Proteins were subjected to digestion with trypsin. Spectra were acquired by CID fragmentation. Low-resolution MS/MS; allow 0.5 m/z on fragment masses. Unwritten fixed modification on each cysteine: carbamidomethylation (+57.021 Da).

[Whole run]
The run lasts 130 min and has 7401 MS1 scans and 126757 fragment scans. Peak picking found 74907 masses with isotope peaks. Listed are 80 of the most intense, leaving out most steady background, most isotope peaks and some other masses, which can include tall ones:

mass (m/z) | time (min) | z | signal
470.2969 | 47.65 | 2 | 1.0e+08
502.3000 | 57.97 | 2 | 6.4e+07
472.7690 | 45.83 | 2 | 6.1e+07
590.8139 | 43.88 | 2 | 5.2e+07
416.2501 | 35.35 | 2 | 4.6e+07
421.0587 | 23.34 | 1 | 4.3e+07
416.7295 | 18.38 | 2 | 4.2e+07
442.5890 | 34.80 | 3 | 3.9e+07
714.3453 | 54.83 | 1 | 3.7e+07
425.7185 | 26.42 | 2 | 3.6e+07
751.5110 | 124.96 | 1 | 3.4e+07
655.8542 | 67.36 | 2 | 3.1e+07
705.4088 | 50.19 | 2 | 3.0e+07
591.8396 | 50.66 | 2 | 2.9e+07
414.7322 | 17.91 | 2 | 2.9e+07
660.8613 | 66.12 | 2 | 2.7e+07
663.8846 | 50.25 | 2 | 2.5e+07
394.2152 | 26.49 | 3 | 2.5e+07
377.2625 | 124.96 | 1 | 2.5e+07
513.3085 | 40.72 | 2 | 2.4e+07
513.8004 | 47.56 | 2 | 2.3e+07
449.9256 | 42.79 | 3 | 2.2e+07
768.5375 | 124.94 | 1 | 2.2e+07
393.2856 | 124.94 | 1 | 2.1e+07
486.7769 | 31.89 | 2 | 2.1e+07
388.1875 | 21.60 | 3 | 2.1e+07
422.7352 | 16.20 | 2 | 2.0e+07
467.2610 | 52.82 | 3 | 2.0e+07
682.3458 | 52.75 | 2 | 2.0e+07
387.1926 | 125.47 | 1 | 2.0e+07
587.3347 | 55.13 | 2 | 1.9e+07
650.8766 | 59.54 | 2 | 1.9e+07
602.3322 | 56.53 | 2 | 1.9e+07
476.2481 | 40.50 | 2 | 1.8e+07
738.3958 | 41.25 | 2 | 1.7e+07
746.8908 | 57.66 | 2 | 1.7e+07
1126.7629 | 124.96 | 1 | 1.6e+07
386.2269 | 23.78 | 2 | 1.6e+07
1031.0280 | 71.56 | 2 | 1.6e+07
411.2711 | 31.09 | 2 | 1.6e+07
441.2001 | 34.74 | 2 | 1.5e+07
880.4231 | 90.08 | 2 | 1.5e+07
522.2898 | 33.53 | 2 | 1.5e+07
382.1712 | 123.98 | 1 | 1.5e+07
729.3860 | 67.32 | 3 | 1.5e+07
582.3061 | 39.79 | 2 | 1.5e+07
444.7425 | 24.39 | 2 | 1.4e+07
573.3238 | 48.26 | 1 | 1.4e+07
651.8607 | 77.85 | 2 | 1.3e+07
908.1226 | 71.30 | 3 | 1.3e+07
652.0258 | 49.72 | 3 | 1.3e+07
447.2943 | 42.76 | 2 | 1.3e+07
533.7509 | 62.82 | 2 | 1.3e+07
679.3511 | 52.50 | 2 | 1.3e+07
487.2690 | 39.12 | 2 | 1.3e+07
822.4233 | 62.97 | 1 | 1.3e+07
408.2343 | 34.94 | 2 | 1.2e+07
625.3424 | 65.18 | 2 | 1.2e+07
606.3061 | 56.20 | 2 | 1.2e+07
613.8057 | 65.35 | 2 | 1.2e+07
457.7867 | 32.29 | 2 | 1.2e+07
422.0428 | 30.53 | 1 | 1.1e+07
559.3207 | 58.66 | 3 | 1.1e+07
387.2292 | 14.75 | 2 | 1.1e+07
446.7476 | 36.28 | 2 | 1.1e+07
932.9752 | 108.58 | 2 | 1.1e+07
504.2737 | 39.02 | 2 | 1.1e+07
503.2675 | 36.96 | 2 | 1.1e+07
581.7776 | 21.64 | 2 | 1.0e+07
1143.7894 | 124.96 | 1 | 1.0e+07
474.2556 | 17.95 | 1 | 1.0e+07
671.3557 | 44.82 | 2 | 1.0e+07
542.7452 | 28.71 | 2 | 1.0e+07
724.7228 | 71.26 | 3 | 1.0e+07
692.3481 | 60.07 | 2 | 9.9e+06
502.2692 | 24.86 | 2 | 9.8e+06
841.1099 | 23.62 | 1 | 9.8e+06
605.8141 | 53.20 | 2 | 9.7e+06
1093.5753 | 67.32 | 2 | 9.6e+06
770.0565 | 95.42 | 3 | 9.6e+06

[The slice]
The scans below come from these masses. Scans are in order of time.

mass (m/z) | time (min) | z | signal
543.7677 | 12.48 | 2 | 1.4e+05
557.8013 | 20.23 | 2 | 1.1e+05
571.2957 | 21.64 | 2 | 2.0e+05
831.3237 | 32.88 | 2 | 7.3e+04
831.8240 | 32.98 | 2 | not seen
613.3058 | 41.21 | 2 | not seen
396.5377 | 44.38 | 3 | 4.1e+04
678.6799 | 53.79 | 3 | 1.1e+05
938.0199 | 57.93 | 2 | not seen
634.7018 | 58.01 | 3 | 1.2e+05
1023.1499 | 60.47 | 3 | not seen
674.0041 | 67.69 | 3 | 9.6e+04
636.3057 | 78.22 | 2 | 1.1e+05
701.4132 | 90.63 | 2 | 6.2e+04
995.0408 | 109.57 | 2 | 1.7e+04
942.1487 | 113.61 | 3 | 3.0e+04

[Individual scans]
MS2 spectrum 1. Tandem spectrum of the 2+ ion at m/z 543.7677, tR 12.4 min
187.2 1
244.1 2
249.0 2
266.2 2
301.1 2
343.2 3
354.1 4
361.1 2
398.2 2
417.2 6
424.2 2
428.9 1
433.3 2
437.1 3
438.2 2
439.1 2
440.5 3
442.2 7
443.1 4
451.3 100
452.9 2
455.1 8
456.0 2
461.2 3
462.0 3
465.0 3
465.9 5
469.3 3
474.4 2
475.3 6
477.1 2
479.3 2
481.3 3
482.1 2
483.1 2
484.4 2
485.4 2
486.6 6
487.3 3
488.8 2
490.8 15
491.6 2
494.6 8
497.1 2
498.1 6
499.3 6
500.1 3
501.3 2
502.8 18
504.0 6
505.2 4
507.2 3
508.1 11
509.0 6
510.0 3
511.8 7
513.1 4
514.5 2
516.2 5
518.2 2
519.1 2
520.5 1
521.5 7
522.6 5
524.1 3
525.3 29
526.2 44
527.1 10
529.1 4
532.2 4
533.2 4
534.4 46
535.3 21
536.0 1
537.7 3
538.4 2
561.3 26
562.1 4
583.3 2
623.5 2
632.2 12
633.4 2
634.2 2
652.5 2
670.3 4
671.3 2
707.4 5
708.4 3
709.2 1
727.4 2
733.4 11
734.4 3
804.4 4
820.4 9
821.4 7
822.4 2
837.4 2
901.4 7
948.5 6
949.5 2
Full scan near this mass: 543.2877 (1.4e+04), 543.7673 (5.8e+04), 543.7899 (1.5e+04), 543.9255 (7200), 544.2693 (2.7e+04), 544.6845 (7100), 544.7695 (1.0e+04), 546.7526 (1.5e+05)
Identified fragments: 417.2 [y5] | 561.3 [y7] | 632.2 [y8] | 733.4 [y9] | 804.4 [y10] | 901.4 [y11] | 451.3 [y11^2+] | 354.1 [b5] | 526.2 [b7] | 670.3 [b9] | 343.2 [y4-NH3] | 437.1 [b6-H2O] | 508.1 [b7-H2O] | 534.4 [precursor-H2O^2+] | 527.1 [b7 iso1] | 562.1 [y7 iso1] | 671.3 [b9 iso1] | 734.4 [y9 iso1]
Hits: {"GGAPATAGSGGAGR": "very strong"}

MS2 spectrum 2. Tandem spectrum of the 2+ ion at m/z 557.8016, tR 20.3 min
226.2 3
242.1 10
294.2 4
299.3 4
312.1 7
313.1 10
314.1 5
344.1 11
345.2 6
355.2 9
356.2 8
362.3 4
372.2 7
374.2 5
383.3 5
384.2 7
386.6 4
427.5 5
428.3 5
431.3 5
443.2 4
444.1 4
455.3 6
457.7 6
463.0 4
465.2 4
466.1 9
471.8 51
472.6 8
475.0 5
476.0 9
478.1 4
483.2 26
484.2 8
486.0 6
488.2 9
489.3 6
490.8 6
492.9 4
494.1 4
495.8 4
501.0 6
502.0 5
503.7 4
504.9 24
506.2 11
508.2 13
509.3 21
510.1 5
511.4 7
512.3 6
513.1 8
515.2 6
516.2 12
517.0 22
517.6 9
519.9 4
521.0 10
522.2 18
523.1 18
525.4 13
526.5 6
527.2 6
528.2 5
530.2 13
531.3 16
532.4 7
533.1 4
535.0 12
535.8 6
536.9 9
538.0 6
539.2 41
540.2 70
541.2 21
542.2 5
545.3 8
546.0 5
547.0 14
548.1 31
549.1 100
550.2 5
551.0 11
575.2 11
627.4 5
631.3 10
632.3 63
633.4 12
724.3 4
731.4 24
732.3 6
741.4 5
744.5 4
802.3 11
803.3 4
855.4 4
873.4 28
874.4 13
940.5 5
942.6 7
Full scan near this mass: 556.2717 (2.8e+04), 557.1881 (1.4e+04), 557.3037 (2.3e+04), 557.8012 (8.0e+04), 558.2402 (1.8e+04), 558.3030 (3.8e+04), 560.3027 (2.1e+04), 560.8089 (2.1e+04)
Identified fragments: 374.2 [y4] | 431.3 [y5] | 488.2 [y6] | 575.2 [y7] | 632.3 [y8] | 731.4 [y9] | 802.3 [y10] | 873.4 [y11] | 242.1 [b2] | 313.1 [b3] | 384.2 [b4] | 483.2 [b5] | 540.2 [b6] | 627.4 [b7] | 741.4 [b9] | 940.5 [b12] | 855.4 [y11-H2O] | 465.2 [b5-H2O] | 455.3 [a5] | 549.1 [precursor-H2O^2+] | 484.2 [b5 iso1] | 541.2 [b6 iso1] | 633.4 [y8 iso1] | 732.3 [y9 iso1] | 803.3 [y10 iso1] | 874.4 [y11 iso1]
Hits: {"LQAAVGSGGGAAR": "very strong"}

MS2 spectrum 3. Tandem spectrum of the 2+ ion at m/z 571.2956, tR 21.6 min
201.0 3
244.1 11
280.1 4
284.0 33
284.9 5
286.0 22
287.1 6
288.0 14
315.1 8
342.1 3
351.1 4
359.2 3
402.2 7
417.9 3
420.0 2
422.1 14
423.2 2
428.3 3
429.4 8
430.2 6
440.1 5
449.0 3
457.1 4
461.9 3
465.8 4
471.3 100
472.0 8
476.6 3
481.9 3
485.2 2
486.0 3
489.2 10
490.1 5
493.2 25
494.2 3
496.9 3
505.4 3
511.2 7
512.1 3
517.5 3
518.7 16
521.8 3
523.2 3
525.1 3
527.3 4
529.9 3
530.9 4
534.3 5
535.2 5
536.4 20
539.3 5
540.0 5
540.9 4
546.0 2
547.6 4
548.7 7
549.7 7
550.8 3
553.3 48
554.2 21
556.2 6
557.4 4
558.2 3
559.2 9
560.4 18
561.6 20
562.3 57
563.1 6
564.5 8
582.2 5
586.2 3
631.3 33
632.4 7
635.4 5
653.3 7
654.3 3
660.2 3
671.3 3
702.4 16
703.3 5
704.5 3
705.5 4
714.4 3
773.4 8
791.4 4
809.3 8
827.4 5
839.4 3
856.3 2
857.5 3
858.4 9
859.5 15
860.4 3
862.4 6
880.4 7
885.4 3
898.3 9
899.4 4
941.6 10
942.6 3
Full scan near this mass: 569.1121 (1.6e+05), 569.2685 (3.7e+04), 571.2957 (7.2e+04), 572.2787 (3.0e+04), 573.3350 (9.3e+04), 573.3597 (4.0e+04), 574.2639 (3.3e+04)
Identified fragments: 244.1 [y2] | 315.1 [y3] | 402.2 [y4] | 489.2 [y5] | 560.4 [y6] | 631.3 [y7] | 702.4 [y8] | 773.4 [y9] | 941.6 [y11] | 471.3 [y11^2+] | 440.1 [b5] | 511.2 [b6] | 582.2 [b7] | 653.3 [b8] | 898.3 [b11] | 280.1 [b3-H2O] | 351.1 [b4-H2O] | 422.1 [b5-H2O] | 493.2 [b6-H2O] | 635.4 [b8-H2O] | 809.3 [b10-H2O] | 880.4 [b11-H2O] | 562.3 [precursor-H2O^2+] | 423.2 [b5-H2O iso1] | 494.2 [b6-H2O iso1] | 512.1 [b6 iso1] | 632.4 [y7 iso1] | 654.3 [b8 iso1] | 703.3 [y8 iso1] | 899.4 [b11 iso1] | 942.6 [y11 iso1]
Hits: {"EAPAAAAASSAPK": "very strong"}

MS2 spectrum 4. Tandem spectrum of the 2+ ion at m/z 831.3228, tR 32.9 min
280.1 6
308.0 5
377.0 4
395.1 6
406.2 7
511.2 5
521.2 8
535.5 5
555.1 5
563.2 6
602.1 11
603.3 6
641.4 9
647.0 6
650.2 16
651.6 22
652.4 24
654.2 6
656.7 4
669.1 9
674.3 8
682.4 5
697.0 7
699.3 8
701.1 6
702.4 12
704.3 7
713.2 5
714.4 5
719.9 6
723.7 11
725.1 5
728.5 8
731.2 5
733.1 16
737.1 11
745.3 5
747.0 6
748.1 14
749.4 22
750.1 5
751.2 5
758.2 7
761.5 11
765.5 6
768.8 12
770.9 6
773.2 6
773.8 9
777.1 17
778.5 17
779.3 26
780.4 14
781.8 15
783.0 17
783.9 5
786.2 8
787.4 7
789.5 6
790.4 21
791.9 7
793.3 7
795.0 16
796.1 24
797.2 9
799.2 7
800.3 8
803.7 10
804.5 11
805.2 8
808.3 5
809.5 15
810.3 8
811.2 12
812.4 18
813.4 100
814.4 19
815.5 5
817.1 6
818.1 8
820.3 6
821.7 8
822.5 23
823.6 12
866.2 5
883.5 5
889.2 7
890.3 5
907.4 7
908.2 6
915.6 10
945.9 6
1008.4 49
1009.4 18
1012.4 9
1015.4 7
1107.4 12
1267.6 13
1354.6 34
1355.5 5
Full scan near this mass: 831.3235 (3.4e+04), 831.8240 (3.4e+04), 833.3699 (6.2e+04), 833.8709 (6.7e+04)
Identified fragments: 406.2 [y4] | 521.2 [y5] | 650.2 [y6] | 779.3 [y7] | 907.4 [y8] | 1008.4 [y9] | 1107.4 [y10] | 1267.6 [y11] | 1354.6 [y12] | 395.1 [b3] | 555.1 [b4] | 654.2 [b5] | 883.5 [b7] | 1012.4 [b8] | 866.2 [b7-NH3] | 280.1 [a2] | 822.5 [precursor-H2O^2+] | 780.4 [y7 iso1] | 1009.4 [y9 iso1] | 1355.5 [y12 iso1]
Hits: {"CFSCVTQEEDDSGK": "very strong"}

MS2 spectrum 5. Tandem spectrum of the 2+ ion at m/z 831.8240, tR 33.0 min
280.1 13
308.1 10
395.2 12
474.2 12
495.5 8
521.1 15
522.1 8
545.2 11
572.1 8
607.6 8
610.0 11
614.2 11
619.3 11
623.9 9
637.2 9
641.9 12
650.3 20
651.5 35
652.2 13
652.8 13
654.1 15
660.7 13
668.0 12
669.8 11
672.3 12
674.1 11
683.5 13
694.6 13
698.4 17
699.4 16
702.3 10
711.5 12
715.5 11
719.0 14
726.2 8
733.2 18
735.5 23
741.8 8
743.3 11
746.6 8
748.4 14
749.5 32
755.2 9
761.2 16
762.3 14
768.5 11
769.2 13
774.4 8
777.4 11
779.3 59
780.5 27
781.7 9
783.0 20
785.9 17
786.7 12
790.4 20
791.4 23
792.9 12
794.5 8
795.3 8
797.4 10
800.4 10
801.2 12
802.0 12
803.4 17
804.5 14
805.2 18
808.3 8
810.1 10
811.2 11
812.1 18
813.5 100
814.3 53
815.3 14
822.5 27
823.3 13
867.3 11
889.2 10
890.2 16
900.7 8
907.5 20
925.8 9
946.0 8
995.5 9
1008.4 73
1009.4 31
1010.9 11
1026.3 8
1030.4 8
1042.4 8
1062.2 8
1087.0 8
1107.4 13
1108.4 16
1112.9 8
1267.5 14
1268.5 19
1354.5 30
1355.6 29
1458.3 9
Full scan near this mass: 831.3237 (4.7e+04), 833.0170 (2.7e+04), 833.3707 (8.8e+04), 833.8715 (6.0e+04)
Identified fragments: 521.1 [y5] | 650.3 [y6] | 779.3 [y7] | 907.5 [y8] | 1008.4 [y9] | 1107.4 [y10] | 1267.5 [y11] | 1354.5 [y12] | 308.1 [b2] | 395.2 [b3] | 654.1 [b5] | 755.2 [b6] | 280.1 [a2] | 822.5 [precursor-H2O^2+] | 780.5 [y7 iso1] | 1009.4 [y9 iso1] | 1355.6 [y12 iso1]
Hits: {"CFSCVTQEEDDSGK via the M+1 peak": "very strong"}

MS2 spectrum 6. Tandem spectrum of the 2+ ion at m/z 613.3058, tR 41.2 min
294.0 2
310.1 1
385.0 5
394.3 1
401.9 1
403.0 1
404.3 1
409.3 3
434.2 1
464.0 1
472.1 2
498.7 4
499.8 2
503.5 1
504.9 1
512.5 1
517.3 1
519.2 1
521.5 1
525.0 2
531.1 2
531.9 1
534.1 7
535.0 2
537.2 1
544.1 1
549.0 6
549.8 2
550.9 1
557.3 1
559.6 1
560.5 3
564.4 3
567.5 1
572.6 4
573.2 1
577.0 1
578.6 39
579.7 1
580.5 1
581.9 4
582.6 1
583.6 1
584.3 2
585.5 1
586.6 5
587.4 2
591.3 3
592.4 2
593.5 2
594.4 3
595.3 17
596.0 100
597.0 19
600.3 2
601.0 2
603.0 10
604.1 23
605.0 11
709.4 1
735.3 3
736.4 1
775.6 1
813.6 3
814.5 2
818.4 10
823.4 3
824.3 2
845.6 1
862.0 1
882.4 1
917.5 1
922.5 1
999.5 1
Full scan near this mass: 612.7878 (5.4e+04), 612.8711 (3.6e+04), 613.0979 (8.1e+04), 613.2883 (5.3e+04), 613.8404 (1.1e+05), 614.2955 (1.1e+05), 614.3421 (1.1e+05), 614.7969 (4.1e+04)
Identified fragments: 823.4 [y7] | 818.4 [b8] | 591.3 [y5-NH3] | 385.0 [b4-H2O] | 604.1 [precursor-H2O^2+] | 824.3 [y7 iso1]
Hits: {"SDTVNTSLFNK": "moderate"}

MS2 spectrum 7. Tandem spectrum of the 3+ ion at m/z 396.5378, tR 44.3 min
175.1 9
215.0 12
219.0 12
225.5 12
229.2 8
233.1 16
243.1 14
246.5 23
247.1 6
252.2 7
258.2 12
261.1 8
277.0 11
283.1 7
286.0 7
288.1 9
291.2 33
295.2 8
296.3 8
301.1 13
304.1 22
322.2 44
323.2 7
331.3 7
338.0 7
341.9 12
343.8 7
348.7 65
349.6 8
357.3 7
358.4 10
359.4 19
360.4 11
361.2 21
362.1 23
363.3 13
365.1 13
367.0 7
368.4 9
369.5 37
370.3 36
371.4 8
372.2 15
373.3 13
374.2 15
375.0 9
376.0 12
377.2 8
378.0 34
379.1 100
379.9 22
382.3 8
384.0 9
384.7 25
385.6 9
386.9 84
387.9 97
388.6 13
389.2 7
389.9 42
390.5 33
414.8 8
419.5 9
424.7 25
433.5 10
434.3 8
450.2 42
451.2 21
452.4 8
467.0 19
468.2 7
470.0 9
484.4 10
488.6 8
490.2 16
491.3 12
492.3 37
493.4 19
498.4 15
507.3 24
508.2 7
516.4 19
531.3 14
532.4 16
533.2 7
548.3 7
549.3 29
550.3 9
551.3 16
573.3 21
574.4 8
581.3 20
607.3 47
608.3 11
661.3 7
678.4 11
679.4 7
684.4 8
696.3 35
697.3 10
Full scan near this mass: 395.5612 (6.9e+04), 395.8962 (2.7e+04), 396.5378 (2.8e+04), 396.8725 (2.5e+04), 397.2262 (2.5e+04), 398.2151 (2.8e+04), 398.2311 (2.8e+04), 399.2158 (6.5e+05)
Identified fragments: 175.1 [y1] | 322.2 [y2] | 450.2 [y3] | 581.3 [y4] | 291.2 [y4^2+] | 696.3 [y5] | 348.7 [y5^2+] | 490.2 [y8^2+] | 379.1 [b4] | 492.3 [b5] | 607.3 [b6] | 369.5 [b7^2+] | 507.3 [b9^2+] | 304.1 [b6^2+ or y2-H2O] | 390.5 [precursor-H2O^3+] | 379.9 [b4 iso1] | 608.3 [b6 iso1] | 697.3 [y5 iso1]
Hits: {"HAGIIDMQFR": "very strong"}

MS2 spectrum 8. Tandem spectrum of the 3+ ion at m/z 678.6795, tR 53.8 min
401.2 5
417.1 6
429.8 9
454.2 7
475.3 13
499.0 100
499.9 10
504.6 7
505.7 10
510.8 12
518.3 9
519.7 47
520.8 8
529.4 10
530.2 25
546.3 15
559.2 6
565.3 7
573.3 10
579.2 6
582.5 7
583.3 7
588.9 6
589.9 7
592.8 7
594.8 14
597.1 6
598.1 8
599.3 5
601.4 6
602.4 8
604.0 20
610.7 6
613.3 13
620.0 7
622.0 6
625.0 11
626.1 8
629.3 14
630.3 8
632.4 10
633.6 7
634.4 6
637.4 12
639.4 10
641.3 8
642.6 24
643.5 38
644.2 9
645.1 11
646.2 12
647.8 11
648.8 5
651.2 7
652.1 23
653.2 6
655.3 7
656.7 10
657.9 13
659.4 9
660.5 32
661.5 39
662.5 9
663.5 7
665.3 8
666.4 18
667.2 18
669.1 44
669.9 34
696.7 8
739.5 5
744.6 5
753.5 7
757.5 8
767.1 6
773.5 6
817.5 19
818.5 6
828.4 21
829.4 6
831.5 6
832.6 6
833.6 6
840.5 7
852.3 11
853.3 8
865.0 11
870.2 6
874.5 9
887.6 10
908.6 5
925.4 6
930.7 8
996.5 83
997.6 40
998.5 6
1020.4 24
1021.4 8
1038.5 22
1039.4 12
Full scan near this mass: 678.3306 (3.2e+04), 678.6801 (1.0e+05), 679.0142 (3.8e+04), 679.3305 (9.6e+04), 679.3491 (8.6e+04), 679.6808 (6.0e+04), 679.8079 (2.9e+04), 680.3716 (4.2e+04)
Identified fragments: 401.2 [y3] | 529.4 [y4] | 642.6 [y5] | 757.5 [y6] | 828.4 [y7] | 996.5 [y9] | 499.0 [y9^2+] | 887.6 [y16^2+] | 573.3 [b5] | 870.2 [b7] | 1038.5 [b9] | 519.7 [b9^2+] | 604.0 [b11^2+] | 639.4 [b12^2+] | 817.5 [b15^2+] | 930.7 [b17^2+] | 739.5 [y6-H2O] | 852.3 [b7-H2O] | 829.4 [y7 iso1] | 997.6 [y9 iso1] | 1039.4 [b9 iso1]
Hits: {"EMIQAHCPAPAADIQILR": "very strong"}

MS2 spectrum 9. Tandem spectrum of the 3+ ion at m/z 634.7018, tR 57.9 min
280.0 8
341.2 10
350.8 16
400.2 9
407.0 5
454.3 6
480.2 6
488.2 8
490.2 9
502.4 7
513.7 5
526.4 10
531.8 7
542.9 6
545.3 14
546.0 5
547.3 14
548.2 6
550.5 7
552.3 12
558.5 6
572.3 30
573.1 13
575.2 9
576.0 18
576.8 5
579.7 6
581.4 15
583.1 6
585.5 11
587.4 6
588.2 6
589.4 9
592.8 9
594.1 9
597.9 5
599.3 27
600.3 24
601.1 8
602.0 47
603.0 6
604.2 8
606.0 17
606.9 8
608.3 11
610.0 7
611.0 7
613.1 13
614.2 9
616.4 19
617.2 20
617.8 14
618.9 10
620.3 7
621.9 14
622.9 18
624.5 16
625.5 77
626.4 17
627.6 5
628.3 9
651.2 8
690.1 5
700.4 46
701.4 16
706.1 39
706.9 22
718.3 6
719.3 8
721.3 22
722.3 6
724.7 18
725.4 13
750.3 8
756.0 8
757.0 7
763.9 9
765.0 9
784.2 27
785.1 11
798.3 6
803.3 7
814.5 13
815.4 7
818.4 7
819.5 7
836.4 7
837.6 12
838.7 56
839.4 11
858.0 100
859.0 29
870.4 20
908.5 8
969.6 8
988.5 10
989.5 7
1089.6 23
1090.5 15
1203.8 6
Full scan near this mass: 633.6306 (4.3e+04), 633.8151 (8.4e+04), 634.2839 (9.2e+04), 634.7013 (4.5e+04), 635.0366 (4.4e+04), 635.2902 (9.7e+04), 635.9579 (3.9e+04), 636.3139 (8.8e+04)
Identified fragments: 700.4 [y6] | 350.8 [y6^2+] | 969.6 [y9] | 513.7 [y10^2+] | 617.8 [y12^2+] | 725.4 [y14^2+] | 838.7 [y17^2+] | 454.3 [b5] | 1089.6 [b12] | 545.3 [b12^2+] | 602.0 [b13^2+] | 763.9 [b16^2+] | 701.4 [y6 iso1] | 1090.5 [b12 iso1]
Hits: {"LLAGVTIAHGGVIPNINSR": "strong"}

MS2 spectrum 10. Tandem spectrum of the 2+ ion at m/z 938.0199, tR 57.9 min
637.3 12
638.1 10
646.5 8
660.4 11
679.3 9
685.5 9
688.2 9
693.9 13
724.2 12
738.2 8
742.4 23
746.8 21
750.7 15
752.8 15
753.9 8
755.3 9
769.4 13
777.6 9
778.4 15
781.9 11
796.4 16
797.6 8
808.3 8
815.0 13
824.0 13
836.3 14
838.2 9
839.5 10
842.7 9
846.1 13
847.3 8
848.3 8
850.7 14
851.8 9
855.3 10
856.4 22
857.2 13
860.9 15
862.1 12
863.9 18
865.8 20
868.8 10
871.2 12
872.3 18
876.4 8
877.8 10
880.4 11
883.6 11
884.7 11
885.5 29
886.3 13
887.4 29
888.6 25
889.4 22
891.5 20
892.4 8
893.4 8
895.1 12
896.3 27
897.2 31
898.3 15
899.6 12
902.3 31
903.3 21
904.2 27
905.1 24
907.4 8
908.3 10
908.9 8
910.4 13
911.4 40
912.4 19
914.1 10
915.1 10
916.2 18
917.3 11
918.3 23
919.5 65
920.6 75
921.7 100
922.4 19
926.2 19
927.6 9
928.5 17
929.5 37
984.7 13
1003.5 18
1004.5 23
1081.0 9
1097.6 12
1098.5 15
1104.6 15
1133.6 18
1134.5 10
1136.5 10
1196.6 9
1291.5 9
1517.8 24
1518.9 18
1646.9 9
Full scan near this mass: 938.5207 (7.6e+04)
Identified fragments: 685.5 [y6] | 742.4 [y7] | 984.7 [y9] | 1097.6 [y10] | 1196.6 [y11] | 846.1 [y15^2+] | 902.3 [y16^2+] | 679.3 [b6] | 778.4 [b7] | 891.5 [b8] | 1004.5 [b9] | 1133.6 [b10] | 1291.5 [b12] | 646.5 [b12^2+] | 1517.8 [b14] | 892.4 [b8 iso1] | 1134.5 [b10 iso1] | 1518.9 [b14 iso1]
Hits: {"ALNDQHVLLEGTLLKPN": "very strong"}

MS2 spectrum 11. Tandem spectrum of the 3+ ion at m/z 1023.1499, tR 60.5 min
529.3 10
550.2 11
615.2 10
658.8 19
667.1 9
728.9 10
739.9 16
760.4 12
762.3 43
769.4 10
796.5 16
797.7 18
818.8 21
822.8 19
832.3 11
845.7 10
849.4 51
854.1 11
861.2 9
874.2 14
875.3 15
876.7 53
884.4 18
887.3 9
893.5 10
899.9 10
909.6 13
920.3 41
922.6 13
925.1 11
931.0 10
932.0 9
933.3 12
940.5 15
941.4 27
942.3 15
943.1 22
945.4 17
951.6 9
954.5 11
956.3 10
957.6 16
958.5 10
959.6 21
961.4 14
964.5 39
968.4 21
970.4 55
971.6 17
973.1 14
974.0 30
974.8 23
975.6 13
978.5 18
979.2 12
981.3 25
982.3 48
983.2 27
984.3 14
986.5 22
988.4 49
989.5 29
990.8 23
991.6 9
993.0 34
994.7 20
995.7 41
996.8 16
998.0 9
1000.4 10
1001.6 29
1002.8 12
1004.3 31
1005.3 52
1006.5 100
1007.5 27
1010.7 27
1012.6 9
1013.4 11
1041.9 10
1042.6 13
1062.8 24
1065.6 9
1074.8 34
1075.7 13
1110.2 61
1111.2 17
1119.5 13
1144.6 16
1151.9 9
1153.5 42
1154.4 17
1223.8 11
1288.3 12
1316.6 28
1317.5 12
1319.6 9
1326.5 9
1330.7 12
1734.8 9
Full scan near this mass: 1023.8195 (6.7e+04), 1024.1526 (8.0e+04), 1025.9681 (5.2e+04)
Identified fragments: 550.2 [y5] | 762.3 [y7] | 849.4 [y8] | 920.3 [y9] | 1316.6 [y13] | 982.3 [y19^2+] | 1151.9 [y22^2+] | 970.4 [y28^3+] | 739.9 [b14^2+] | 818.8 [b16^2+] | 876.7 [b17^2+] | 925.1 [b18^2+] | 968.4 [b19^2+] | 1074.8 [b21^2+] | 1110.2 [b22^2+] | 1153.5 [b23^2+] | 832.3 [y8-NH3] | 959.6 [b10-H2O or b19-H2O^2+] | 1317.5 [y13 iso1]
Hits: {"SAPYAGAFLVKDEEGTDPSIVASPDSSDNK": "strong"}

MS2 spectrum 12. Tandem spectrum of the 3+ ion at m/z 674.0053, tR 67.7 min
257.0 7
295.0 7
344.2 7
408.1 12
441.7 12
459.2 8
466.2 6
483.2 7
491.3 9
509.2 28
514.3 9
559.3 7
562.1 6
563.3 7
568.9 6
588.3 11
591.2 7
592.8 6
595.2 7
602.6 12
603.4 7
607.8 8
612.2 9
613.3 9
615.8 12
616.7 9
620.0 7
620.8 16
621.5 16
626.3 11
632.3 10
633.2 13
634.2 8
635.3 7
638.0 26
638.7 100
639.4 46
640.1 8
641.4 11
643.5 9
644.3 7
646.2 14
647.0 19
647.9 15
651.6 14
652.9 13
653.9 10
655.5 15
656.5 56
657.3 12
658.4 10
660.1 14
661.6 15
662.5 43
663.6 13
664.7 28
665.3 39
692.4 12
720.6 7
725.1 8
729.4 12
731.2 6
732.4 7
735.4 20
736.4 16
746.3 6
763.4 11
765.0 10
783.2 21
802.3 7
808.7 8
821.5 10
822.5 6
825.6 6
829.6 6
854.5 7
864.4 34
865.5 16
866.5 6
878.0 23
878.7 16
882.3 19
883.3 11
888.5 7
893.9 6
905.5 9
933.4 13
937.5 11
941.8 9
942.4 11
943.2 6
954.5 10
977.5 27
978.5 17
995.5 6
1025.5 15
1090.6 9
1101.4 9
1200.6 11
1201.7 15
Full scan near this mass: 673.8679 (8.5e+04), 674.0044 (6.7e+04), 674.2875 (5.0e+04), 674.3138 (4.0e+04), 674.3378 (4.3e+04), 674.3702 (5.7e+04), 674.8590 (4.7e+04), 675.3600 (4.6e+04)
Identified fragments: 735.4 [y6] | 882.3 [y7] | 995.5 [y8] | 729.4 [y12^2+] | 765.0 [y13^2+] | 878.0 [y15^2+] | 563.3 [b5] | 692.4 [b6] | 954.5 [b8] | 1025.5 [b9] | 643.5 [b11^2+] | 937.5 [b16^2+] | 588.3 [y5-H2O] | 821.5 [y14^2+ or b7-H2O] | 883.3 [y7 iso1]
Hits: {"HQLLAEFDALFESDKEK": "very strong"}

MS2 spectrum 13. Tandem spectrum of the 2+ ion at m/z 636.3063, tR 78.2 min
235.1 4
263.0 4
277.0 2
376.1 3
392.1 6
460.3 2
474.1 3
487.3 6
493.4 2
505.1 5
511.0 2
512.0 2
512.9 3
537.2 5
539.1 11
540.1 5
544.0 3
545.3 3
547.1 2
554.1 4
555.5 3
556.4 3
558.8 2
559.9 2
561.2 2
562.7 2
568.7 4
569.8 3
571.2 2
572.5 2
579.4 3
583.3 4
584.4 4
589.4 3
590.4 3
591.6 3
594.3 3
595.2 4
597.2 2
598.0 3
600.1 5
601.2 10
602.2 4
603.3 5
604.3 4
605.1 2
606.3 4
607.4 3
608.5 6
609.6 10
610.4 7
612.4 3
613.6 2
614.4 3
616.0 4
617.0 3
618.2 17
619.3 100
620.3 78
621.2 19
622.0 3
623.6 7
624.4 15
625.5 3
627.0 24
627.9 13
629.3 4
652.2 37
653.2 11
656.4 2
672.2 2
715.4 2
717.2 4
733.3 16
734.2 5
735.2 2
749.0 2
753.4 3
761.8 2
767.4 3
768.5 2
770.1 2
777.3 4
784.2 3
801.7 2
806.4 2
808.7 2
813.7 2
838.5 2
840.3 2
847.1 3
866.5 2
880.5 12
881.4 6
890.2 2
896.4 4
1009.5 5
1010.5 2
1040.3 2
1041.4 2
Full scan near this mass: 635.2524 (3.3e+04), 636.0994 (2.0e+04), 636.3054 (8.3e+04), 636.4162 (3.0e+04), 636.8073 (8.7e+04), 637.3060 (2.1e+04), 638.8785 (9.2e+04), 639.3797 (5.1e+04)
Identified fragments: 376.1 [y4] | 620.3 [y6] | 733.3 [y7] | 880.5 [y8] | 1009.5 [y9] | 263.0 [b2] | 392.1 [b3] | 539.1 [b4] | 652.2 [b5] | 896.4 [b7] | 1040.3 [b9] | 235.1 [a2] | 627.0 [precursor-H2O^2+] | 540.1 [b4 iso1] | 621.2 [y6 iso1] | 653.2 [b5 iso1] | 734.2 [y7 iso1] | 881.4 [y8 iso1] | 1010.5 [y9 iso1] | 1041.4 [b9 iso1]
Hits: {"DFEFLPFGSGR": "very strong"}

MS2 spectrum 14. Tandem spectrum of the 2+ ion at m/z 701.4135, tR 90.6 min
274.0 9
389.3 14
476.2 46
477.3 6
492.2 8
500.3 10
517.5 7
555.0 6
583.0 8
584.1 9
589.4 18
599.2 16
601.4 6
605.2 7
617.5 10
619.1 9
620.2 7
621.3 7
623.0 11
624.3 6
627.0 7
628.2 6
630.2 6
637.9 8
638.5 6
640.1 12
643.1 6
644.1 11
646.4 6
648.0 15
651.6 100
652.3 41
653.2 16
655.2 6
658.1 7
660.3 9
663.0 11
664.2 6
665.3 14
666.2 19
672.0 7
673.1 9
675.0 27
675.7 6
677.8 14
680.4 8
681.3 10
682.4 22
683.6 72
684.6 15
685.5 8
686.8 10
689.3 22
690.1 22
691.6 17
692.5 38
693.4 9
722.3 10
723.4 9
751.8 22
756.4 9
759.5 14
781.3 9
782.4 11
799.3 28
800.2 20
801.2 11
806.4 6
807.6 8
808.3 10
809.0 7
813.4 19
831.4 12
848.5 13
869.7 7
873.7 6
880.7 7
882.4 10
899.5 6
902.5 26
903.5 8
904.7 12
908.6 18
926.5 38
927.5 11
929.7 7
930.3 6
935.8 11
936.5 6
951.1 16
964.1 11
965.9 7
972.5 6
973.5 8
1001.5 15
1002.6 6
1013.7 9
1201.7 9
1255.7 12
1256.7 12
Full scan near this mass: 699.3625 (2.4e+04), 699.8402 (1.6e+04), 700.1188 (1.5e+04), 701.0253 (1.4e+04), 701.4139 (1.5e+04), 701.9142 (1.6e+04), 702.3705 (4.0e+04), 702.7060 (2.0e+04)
Identified fragments: 389.3 [y3] | 476.2 [y4] | 589.4 [y5] | 831.4 [y7] | 902.5 [y8] | 1001.5 [y9] | 1201.7 [y11] | 601.4 [y11^2+] | 651.6 [y12^2+] | 500.3 [b5] | 813.4 [b8] | 926.5 [b9] | 1013.7 [b10] | 1255.7 [b12] | 682.4 [b7-H2O] | 908.6 [b9-H2O] | 692.5 [precursor-H2O^2+] | 477.3 [y4 iso1] | 903.5 [y8 iso1] | 927.5 [b9 iso1] | 1002.6 [y9 iso1] | 1256.7 [b12 iso1]
Hits: {"VTSLVAELLSELK": "very strong"}

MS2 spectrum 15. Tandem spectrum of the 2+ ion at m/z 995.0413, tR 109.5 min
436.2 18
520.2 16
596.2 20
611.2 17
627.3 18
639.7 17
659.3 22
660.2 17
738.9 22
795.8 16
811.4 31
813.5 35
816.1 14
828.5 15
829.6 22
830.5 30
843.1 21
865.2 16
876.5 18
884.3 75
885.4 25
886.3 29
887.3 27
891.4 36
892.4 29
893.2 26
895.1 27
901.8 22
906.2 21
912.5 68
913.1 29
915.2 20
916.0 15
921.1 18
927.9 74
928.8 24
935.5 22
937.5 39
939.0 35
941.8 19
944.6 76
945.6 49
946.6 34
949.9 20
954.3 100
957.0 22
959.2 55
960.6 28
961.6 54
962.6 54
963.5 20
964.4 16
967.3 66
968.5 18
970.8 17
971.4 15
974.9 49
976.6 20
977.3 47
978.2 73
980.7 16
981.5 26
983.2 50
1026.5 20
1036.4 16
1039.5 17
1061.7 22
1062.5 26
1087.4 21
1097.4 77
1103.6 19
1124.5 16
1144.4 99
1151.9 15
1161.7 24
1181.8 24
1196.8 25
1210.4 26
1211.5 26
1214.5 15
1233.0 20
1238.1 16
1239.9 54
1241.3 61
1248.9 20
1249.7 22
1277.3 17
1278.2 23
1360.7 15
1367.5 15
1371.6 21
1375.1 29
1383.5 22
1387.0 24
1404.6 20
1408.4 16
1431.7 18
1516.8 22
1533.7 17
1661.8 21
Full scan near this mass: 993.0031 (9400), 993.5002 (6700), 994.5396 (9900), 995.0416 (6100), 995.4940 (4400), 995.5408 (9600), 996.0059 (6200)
Identified fragments: 659.3 [y7] | 891.4 [y9] | 1061.7 [y11] | 1360.7 [y14] | 901.8 [y18^2+] | 828.5 [b8] | 1026.5 [b10] | 1097.4 [b11] | 611.2 [b6-NH3] | 811.4 [b8-NH3]
Hits: {"SVAQLEAEVVAMTAALLGSK via the M+1 peak": "weak"}

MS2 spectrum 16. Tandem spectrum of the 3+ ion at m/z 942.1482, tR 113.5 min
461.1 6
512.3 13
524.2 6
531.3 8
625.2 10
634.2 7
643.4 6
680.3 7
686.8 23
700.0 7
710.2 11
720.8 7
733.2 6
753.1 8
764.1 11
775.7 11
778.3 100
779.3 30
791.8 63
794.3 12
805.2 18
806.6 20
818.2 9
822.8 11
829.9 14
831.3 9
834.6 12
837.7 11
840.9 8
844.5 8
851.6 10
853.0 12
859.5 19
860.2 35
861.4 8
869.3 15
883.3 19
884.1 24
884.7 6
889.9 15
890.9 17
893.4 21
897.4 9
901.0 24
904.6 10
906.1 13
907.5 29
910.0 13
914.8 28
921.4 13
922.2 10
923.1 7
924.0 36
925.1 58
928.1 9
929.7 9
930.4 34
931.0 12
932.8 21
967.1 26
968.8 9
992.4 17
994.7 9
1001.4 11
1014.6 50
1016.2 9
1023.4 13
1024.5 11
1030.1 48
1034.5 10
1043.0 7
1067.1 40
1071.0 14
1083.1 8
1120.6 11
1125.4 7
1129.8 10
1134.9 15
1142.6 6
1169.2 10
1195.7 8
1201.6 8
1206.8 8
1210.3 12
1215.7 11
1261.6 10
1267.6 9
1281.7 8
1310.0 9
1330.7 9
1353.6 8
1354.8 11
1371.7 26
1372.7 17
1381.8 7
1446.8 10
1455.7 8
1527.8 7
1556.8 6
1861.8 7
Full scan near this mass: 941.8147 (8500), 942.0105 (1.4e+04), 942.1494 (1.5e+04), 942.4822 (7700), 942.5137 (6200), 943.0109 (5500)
Identified fragments: 778.3 [y6] | 992.4 [y8] | 1120.6 [y9] | 1267.6 [y10] | 634.2 [y10^2+] | 805.2 [y13^2+] | 1261.6 [y22^2+] | 1215.7 [b12] | 1330.7 [b13] | 1556.8 [b15] | 967.1 [b18^2+] | 1023.4 [b19^2+] | 1210.3 [b22^2+] | 907.5 [b17-H2O^2+] | 1014.6 [b19-H2O^2+] | 779.3 [y6 iso1]
Hits: {"ATESPSDTTLLVDLIFQTLPLYDDR via the M+1 peak": "moderate"}

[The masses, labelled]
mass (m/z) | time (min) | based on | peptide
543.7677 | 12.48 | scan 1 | GGAPATAGSGGAGR
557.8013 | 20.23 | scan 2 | LQAAVGSGGGAAR
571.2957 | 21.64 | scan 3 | EAPAAAAASSAPK
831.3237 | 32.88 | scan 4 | CFSCVTQEEDDSGK
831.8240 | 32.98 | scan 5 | CFSCVTQEEDDSGK via the M+1 peak
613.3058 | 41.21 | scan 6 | SDTVNTSLFNK (uncertain)
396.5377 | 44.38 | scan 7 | HAGIIDMQFR
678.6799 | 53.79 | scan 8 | EMIQAHCPAPAADIQILR
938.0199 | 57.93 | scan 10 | ALNDQHVLLEGTLLKPN
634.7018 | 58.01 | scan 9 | LLAGVTIAHGGVIPNINSR
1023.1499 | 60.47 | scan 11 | SAPYAGAFLVKDEEGTDPSIVASPDSSDNK
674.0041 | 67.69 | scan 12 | HQLLAEFDALFESDKEK
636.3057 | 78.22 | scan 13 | DFEFLPFGSGR
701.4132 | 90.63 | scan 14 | VTSLVAELLSELK
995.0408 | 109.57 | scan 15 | SVAQLEAEVVAMTAALLGSK via the M+1 peak (uncertain)
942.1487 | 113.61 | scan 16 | ATESPSDTTLLVDLIFQTLPLYDDR via the M+1 peak (uncertain)